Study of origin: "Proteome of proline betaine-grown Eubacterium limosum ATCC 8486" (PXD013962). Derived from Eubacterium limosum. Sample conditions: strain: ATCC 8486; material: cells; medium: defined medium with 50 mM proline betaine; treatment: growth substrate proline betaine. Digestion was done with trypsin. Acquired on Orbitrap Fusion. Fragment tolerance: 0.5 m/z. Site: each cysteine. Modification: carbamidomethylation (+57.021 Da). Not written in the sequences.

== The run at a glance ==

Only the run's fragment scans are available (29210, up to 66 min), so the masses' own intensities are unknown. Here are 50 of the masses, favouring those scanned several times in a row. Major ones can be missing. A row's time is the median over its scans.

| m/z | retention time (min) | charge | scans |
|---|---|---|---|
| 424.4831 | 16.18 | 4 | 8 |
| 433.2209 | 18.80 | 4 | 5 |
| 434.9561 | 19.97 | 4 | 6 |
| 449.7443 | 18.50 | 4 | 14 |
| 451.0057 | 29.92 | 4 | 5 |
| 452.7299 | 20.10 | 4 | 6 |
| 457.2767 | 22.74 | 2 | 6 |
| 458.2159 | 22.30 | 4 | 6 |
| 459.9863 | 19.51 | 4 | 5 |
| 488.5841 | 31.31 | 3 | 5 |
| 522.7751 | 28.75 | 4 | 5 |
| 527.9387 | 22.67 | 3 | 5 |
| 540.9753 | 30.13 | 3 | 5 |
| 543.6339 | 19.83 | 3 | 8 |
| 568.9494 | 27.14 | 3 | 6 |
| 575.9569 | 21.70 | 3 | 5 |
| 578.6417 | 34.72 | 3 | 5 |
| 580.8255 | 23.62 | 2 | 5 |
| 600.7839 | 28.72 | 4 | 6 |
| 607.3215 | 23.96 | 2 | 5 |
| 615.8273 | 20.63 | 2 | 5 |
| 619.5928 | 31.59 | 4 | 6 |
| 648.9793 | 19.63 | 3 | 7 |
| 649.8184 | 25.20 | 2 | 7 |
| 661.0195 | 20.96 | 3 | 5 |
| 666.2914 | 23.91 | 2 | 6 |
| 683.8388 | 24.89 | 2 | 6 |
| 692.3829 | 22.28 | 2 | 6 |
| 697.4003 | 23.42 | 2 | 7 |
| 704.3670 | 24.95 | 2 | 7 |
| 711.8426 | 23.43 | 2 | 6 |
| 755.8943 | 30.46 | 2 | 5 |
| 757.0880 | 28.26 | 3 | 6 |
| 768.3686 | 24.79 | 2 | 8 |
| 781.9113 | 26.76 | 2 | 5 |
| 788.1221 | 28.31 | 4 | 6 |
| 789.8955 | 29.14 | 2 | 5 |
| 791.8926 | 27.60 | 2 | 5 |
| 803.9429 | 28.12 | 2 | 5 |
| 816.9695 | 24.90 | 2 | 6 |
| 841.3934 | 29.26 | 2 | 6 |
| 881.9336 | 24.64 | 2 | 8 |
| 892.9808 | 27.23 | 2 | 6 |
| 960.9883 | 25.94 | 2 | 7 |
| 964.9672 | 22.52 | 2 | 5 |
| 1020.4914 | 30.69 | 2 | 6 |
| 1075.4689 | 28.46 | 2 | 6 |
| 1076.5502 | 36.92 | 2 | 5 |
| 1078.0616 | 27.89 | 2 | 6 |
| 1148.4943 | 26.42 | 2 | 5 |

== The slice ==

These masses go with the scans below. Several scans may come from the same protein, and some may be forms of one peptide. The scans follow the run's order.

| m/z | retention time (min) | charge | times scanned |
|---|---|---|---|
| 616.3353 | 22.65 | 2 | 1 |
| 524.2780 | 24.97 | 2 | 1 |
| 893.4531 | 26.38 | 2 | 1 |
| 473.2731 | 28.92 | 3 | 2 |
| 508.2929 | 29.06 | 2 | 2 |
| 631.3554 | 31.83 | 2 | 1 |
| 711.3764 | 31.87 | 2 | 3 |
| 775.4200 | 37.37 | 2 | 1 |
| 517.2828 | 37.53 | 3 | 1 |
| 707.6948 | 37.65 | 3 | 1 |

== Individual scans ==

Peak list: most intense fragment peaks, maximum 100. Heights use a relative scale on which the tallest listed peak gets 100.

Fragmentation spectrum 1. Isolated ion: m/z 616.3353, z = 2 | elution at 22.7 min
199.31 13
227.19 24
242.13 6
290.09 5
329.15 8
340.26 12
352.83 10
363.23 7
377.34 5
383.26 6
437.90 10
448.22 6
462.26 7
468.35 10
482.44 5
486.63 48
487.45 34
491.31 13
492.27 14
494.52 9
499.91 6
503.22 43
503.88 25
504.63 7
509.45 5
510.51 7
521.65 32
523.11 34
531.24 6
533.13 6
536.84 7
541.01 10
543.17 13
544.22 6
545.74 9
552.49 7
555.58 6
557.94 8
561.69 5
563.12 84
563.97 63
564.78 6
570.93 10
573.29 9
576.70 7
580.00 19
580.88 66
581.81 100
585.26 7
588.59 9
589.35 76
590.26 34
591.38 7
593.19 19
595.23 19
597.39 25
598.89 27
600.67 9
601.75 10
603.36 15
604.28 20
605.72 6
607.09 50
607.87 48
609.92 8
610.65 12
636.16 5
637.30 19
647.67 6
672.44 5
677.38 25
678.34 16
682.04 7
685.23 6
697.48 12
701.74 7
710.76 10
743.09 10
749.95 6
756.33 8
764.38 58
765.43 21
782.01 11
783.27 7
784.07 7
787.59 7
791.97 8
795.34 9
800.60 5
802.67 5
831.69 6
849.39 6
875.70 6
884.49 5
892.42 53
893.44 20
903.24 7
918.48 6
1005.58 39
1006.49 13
Identified fragments: 290.09 (y2+), 377.34 (y3+), 491.31 (y4+), 677.38 (y6+), 764.38 (y7+), 892.42 (y8+), 1005.58 (y9+), 503.22 (y9++), 227.19 (b2+), 340.26 (b3+), 468.35 (b4+), 573.29 (y5-NH3+), 607.09 (prec-H2O++), 765.43 (y7+ 13C), 893.44 (y8+ 13C), 1006.49 (y9+ 13C)
Likeliest peptide: LLIQSSVNSDR 99%

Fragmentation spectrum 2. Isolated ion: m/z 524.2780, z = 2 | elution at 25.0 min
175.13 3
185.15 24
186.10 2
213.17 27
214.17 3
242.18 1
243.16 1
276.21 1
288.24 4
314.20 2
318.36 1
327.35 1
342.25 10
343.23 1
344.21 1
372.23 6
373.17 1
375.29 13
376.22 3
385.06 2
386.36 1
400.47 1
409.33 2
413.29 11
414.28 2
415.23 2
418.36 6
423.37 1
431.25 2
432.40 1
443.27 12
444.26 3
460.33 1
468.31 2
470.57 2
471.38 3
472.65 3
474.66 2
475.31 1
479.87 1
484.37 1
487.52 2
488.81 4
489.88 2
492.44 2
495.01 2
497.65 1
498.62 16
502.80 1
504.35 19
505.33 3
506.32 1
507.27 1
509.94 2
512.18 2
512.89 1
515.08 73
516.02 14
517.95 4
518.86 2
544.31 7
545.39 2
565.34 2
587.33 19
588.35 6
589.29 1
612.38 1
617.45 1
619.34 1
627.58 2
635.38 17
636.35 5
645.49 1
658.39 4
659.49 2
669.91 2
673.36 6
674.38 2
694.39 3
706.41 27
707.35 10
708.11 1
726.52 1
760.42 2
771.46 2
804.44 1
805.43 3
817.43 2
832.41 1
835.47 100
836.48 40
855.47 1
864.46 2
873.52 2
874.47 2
Identified fragments: 175.13 (y1+), 288.24 (y2+), 375.29 (y3+), 504.35 (y4+), 635.38 (y5+), 706.41 (y6+), 835.47 (y7+), 418.36 (y7++), 213.17 (b2+), 342.25 (b3+), 413.29 (b4+), 544.31 (b5+), 673.36 (b6+), 760.42 (b7+), 873.52 (b8+), 185.15 (a2+), 515.08 (prec-H2O++), 376.22 (y3+ 13C), 414.28 (b4+ 13C), 505.33 (y4+ 13C), 545.39 (b5+ 13C), 636.35 (y5+ 13C), 674.38 (b6+ 13C), 707.35 (y6+ 13C), 836.48 (y7+ 13C)
Likeliest peptide: VIEAMESLR 99%

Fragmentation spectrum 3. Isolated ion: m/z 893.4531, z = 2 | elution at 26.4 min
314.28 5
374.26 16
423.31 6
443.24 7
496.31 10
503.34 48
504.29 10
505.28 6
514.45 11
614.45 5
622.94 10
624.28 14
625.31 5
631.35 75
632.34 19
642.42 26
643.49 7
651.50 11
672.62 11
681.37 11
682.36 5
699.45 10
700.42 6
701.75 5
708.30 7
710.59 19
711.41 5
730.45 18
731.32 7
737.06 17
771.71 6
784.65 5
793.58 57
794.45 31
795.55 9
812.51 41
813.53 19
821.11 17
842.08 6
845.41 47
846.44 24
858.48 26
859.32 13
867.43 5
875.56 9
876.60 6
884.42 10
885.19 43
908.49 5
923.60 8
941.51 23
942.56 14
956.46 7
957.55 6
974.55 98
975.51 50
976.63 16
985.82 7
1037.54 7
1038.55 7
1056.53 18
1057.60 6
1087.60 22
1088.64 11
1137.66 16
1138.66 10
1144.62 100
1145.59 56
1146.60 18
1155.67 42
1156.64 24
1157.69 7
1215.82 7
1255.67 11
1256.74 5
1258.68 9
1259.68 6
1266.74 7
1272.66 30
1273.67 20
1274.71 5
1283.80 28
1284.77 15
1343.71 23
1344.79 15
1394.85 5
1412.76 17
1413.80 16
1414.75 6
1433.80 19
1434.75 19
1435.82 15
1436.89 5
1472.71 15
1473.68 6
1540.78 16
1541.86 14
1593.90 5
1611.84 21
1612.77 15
Identified fragments: 374.26 (y3+), 503.34 (y4+), 631.35 (y5+), 730.45 (y6+), 845.41 (y7+), 974.55 (y8+), 1087.60 (y9+), 1144.62 (y10+), 1272.66 (y11+), 1343.71 (y12+), 672.62 (y12++), 1472.71 (y13+), 737.06 (y13++), 793.58 (y14++), 314.28 (b3+), 443.24 (b4+), 514.45 (b5+), 642.42 (b6+), 699.45 (b7+), 812.51 (b8+), 941.51 (b9+), 1056.53 (b10+), 1155.67 (b11+), 1283.80 (b12+), 1412.76 (b13+), 1540.78 (b14+), 1611.84 (b15+), 956.46 (y8-H2O+), 496.31 (b5-H2O+), 681.37 (b7-H2O+), 923.60 (b9-H2O+), 1137.66 (b11-H2O+), 1266.74 (b12-NH3+), 1394.85 (b13-H2O+), 1593.90 (b15-H2O+), 614.45 (a6+), 1255.67 (y11-NH3+ or a12+), 884.42 (prec-H2O++), 504.29 (y4+ 13C), 632.34 (y5+ 13C), 643.49 (b6+ 13C), 700.42 (b7+ 13C), 731.32 (y6+ 13C), 813.53 (b8+ 13C), 846.44 (y7+ 13C), 942.56 (b9+ 13C), 975.51 (y8+ 13C), 1057.60 (b10+ 13C), 1088.64 (y9+ 13C), 1145.59 (y10+ 13C), 1156.64 (b11+ 13C), 1273.67 (y11+ 13C), 1284.77 (b12+ 13C), 1344.79 (y12+ 13C), 1413.80 (b13+ 13C), 1473.68 (y13+ 13C), 1541.86 (b14+ 13C), 1612.77 (b15+ 13C)
Likeliest peptide: TVIEAQGIEDVQEQAR 99%

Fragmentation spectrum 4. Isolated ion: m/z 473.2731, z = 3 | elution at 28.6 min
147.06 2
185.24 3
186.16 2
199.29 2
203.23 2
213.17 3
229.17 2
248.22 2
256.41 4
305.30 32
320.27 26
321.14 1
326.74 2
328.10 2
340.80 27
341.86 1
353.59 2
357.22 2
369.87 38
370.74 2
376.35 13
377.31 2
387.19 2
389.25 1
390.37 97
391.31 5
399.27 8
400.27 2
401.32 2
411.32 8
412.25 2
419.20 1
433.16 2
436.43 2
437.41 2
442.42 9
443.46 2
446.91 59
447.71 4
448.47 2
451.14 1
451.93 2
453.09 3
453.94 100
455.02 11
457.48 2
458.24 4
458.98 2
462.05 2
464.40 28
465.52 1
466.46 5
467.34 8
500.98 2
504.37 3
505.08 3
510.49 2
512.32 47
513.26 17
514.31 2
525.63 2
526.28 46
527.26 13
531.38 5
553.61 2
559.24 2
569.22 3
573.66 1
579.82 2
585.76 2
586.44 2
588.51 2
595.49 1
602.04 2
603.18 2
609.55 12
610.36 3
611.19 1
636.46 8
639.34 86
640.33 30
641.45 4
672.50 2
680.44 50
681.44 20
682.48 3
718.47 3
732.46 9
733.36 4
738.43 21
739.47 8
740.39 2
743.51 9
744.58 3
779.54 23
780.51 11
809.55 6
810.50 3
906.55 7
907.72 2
Identified fragments: 411.32 (y3+), 526.28 (y4+), 639.34 (y5+), 320.27 (y5++), 738.43 (y6+), 369.87 (y6++), 809.55 (y7+), 906.55 (y8+), 453.94 (y8++), 510.49 (y9++), 399.27 (b3+), 512.32 (b4+), 305.30 (b5++), 680.44 (b6+), 340.80 (b6++), 779.54 (b7+), 390.37 (b7++), 446.91 (b8++), 504.37 (b9++), 636.46 (b11++), 467.34 (prec-H2O+++), 400.27 (b3+ 13C), 412.25 (y3+ 13C), 513.26 (b4+ 13C), 527.26 (y4+ 13C), 640.33 (y5+ 13C), 681.44 (b6+ 13C), 739.47 (y6+ 13C), 780.51 (b7+ 13C), 810.50 (y7+ 13C), 907.72 (y8+ 13C)
Likeliest peptide: REILPAVLDYTK 99%

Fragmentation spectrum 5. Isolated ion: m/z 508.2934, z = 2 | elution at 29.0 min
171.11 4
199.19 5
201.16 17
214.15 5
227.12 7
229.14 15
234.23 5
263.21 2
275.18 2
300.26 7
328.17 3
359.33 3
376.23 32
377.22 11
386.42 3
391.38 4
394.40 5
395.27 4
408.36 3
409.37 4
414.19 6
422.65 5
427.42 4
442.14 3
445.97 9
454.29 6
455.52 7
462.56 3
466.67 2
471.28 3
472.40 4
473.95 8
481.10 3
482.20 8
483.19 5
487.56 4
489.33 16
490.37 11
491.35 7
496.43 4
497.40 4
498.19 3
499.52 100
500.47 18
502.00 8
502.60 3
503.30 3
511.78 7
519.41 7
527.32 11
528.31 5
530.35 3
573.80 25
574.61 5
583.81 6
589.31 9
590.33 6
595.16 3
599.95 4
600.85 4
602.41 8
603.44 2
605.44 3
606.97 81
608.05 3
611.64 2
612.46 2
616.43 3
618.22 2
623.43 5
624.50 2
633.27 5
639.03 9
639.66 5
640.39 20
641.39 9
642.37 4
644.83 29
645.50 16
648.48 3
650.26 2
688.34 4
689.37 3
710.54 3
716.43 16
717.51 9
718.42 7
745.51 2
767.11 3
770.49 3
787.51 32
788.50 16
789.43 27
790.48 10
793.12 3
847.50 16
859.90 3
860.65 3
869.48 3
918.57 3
Identified fragments: 275.18 (y2+), 376.23 (y3+), 489.33 (y4+), 602.41 (y5+), 716.43 (y6+), 787.51 (y7+), 229.14 (b2+), 300.26 (b3+), 414.19 (b4+), 527.32 (b5+), 640.39 (b6+), 869.48 (b8+), 471.28 (y4-H2O+), 770.49 (y7-NH3+), 623.43 (b6-NH3+), 201.16 (a2+), 499.52 (prec-H2O++), 377.22 (y3+ 13C), 528.31 (b5+ 13C), 603.44 (y5+ 13C), 624.50 (b6-NH3+ 13C), 641.39 (b6+ 13C), 717.51 (y6+ 13C), 788.50 (y7+ 13C)
Likeliest peptide: DLANILTQK 99%

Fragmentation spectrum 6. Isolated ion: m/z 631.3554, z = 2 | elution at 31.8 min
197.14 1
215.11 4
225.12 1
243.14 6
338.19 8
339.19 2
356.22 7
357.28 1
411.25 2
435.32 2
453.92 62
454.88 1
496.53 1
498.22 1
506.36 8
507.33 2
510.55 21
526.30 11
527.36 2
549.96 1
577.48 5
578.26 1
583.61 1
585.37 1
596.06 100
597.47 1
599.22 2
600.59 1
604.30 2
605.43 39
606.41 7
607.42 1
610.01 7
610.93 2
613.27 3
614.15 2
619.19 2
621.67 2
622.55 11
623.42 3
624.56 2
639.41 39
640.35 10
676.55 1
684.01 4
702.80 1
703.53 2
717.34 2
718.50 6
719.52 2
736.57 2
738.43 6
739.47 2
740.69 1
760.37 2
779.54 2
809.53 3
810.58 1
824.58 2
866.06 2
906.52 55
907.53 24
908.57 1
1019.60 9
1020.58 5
Compared with scan 4, the neutral mass is about 156.10 Da lighter. Shared peaks include that scan's y3+, y4+, y5+, y6+, y7+, y8+, y8++ and y9++. Moved by the same mass: that scan's b3+ to 243.14 (b2+ here), b4+ to 356.22 (b3+ here), b7+ to 623.42 (b6+ here).
Identified fragments: 411.25 (y3+), 526.30 (y4+), 639.41 (y5+), 738.43 (y6+), 809.53 (y7+), 906.52 (y8+), 453.92 (y8++), 1019.60 (y9+), 510.55 (y9++), 243.14 (b2+), 356.22 (b3+), 623.42 (b6+), 736.57 (b7+), 338.19 (b3-H2O+), 506.36 (b5-H2O+), 605.43 (b6-H2O+), 718.50 (b7-H2O+), 215.11 (a2+), 622.55 (prec-H2O++), 357.28 (b3+ 13C), 507.33 (b5-H2O+ 13C), 527.36 (y4+ 13C), 640.35 (y5+ 13C), 719.52 (b7-H2O+ 13C), 739.47 (y6+ 13C), 810.58 (y7+ 13C), 907.53 (y8+ 13C), 1020.58 (y9+ 13C)
Likeliest peptide: EILPAVLDYTK 99%

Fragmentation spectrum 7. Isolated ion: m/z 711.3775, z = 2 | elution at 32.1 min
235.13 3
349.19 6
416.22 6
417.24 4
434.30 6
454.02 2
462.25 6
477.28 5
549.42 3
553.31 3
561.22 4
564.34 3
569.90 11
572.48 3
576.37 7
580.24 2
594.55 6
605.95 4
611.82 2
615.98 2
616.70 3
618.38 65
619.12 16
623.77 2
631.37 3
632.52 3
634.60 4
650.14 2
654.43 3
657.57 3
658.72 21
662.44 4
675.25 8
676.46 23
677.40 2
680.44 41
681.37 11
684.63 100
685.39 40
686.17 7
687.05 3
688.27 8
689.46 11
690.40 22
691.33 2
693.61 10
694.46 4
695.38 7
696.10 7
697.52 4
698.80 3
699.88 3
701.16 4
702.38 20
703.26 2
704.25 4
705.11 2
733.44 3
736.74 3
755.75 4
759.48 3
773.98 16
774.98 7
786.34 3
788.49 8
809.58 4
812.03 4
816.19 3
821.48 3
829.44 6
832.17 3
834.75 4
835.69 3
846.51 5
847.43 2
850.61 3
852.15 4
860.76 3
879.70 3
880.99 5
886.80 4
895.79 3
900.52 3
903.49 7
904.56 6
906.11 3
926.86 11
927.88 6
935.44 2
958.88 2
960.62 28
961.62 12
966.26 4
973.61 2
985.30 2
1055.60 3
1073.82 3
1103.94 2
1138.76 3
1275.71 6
Identified fragments: 477.28 (y4+), 576.37 (y5+), 689.46 (y6+), 788.49 (y7+), 903.49 (y8+), 960.62 (y9+), 235.13 (b2+), 349.19 (b3+), 462.25 (b4+), 733.44 (b7+), 846.51 (b8+), 1275.71 (b12+), 1055.60 (y10-H2O+), 829.44 (b8-NH3+), 434.30 (a4+), 702.38 (prec-H2O++), 847.43 (b8+ 13C), 961.62 (y9+ 13C)
Likeliest peptide: YANIGDVIVCAVK 90%

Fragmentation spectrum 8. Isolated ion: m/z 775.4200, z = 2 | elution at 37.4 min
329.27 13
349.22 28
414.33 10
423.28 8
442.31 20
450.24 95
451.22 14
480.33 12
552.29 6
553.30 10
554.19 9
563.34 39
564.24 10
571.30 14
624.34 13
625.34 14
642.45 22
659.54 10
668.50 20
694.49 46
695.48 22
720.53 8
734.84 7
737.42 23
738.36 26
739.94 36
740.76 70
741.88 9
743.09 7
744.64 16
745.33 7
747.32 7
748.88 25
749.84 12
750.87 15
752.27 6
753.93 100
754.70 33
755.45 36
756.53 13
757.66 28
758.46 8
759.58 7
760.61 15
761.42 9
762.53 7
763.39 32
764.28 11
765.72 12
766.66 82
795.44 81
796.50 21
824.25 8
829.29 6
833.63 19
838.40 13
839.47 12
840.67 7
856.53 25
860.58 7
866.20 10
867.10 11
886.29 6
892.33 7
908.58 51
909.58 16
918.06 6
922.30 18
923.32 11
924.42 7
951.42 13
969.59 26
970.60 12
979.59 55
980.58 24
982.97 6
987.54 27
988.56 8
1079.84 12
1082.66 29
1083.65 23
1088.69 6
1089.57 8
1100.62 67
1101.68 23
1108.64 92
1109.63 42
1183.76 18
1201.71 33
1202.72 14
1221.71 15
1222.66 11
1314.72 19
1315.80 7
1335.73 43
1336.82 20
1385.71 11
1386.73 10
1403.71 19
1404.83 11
Identified fragments: 349.22 (y3+), 450.24 (y4+), 563.34 (y5+), 694.49 (y6+), 795.44 (y7+), 908.58 (y8+), 979.59 (y9+), 1108.64 (y10+), 1221.71 (y11+), 1335.73 (y12+), 668.50 (y12++), 329.27 (b3+), 442.31 (b4+), 571.30 (b5+), 642.45 (b6+), 755.45 (b7+), 856.53 (b8+), 987.54 (b9+), 1100.62 (b10+), 1201.71 (b11+), 1403.71 (b13+), 553.30 (b5-H2O+), 624.34 (b6-H2O+), 625.34 (b6-NH3+), 737.42 (b7-H2O+), 738.36 (b7-NH3+), 838.40 (b8-H2O+), 969.59 (b9-H2O+), 1082.66 (b10-H2O+), 1183.76 (b11-H2O+), 1314.72 (b12-H2O+), 1385.71 (b13-H2O+), 414.33 (a4+), 766.66 (prec-H2O++), 451.22 (y4+ 13C), 564.24 (y5+ 13C), 695.48 (y6+ 13C), 756.53 (b7+ 13C), 796.50 (y7+ 13C), 909.58 (y8+ 13C), 970.60 (b9-H2O+ 13C), 980.58 (y9+ 13C), 988.56 (b9+ 13C), 1101.68 (b10+ 13C), 1109.63 (y10+ 13C), 1202.72 (b11+ 13C), 1222.66 (y11+ 13C), 1336.82 (y12+ 13C), 1404.83 (b13+ 13C)
Likeliest peptide: TLNIEALTMLTMAK 99%

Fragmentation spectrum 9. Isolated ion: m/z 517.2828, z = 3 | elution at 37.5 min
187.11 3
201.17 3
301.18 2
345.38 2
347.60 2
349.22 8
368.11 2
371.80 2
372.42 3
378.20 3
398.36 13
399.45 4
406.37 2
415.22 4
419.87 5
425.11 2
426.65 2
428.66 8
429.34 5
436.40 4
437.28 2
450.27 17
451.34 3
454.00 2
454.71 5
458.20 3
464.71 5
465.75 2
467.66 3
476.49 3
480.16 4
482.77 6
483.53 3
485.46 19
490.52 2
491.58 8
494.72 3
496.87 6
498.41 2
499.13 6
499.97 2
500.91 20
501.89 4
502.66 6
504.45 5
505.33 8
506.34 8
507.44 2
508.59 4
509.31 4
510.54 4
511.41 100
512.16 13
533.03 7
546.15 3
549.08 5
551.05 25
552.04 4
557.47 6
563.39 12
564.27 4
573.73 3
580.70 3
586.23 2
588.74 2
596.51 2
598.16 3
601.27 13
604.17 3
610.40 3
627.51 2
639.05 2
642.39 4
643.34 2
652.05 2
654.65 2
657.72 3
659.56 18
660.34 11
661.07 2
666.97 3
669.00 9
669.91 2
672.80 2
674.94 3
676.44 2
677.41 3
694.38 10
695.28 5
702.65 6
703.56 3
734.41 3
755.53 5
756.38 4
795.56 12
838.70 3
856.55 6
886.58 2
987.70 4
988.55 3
Same neutral mass as scan 8, at another charge and at about the same time. Recurring here: scan 8's b6+, b7+, b8+, y3+, y4+, y5+, y6+ and y7+.
Identified fragments: 349.22 (y3+), 450.27 (y4+), 563.39 (y5+), 694.38 (y6+), 795.56 (y7+), 398.36 (y7++), 642.39 (b6+), 755.53 (b7+), 856.55 (b8+), 551.05 (b10++), 601.27 (b11++), 659.56 (y12-H2O++), 485.46 (b9-H2O++), 301.18 (a3+), 511.41 (prec-H2O+++), 451.34 (y4+ 13C), 564.27 (y5+ 13C), 643.34 (b6+ 13C), 695.28 (y6+ 13C)
Likeliest peptide: TLNIEALTMLTMAK 99%

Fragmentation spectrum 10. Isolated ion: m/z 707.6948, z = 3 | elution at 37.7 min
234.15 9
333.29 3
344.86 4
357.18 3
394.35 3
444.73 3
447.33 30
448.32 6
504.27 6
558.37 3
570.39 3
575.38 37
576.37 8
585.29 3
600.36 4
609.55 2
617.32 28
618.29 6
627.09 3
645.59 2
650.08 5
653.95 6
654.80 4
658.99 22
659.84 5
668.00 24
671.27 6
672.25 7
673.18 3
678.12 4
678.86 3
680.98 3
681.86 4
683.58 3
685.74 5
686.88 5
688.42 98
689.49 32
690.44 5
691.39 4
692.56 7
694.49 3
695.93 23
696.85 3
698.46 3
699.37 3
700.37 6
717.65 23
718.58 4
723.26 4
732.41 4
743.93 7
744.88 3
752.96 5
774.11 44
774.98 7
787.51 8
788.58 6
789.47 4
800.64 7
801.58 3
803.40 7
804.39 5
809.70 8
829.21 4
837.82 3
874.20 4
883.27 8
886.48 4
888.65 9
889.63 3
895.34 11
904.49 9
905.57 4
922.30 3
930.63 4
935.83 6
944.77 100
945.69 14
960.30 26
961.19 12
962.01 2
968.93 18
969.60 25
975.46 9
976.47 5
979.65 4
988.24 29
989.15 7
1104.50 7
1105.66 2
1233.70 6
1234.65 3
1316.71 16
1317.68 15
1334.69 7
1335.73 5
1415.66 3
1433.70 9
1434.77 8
Identified fragments: 234.15 (y2+), 333.29 (y3+), 447.33 (y4+), 575.38 (y5+), 688.42 (y6+), 787.51 (y7+), 888.65 (y8+), 752.96 (y14++), 809.70 (y15++), 968.93 (y18++), 357.18 (b4+), 504.27 (b5+), 732.41 (b7+), 803.40 (b8+), 904.49 (b9+), 975.46 (b10+), 1104.50 (b11+), 1233.70 (b12+), 1334.69 (b13+), 668.00 (b13++), 1433.70 (b14+), 717.65 (b14++), 774.11 (b15++), 895.34 (b17++), 944.77 (b18++), 988.24 (b19++), 1316.71 (b13-H2O+), 658.99 (b13-H2O++), 1415.66 (b14-H2O+), 617.32 (b6+ or b12++), 448.32 (y4+ 13C), 576.37 (y5+ 13C), 689.49 (y6+ 13C), 889.63 (y8+ 13C), 905.57 (b9+ 13C), 976.47 (b10+ 13C), 1105.66 (b11+ 13C), 1234.65 (b12+ 13C), 1317.68 (b13-H2O+ 13C), 1335.73 (b13+ 13C), 1434.77 (b14+ 13C)
Likeliest peptide: ALGDFIDATAEETVLQNVSK 99%

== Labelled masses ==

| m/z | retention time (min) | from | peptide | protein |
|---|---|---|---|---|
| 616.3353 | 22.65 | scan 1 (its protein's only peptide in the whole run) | LLIQSSVNSDR | TrkH family potassium uptake protein (A0ABT5UP62) (rests on one peptide) |
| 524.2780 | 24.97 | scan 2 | VIEAMESLR | Glutamine synthetase III (A0AAC9W2J9) |
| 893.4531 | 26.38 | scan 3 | TVIEAQGIEDVQEQAR | Glutamine synthetase III (A0AAC9W2J9) |
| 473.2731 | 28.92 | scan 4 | REILPAVLDYTK | Glutamine synthetase III (A0AAC9W2J9) |
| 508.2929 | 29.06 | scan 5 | DLANILTQK | Glutamine synthetase III (A0AAC9W2J9) |
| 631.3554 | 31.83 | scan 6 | EILPAVLDYTK | Glutamine synthetase III (A0AAC9W2J9) |
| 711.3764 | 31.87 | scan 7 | YANIGDVIVCAVK | rplN |
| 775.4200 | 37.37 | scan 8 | TLNIEALTMLTMAK | Glutamine synthetase III (A0AAC9W2J9) |
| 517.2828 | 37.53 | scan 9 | TLNIEALTMLTMAK | Glutamine synthetase III (A0AAC9W2J9) |
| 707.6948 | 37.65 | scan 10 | ALGDFIDATAEETVLQNVSK | Glutamine synthetase III (A0AAC9W2J9) |

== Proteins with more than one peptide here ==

- Scans 2, 3, 4, 5, 6, 8, 9 and 10: 7 peptides of Glutamine synthetase III (B2M23_05635, A0AAC9W2J9). These scans cover residues 580-614, 616-635, 650-665 and 671-679 of its 706 residues.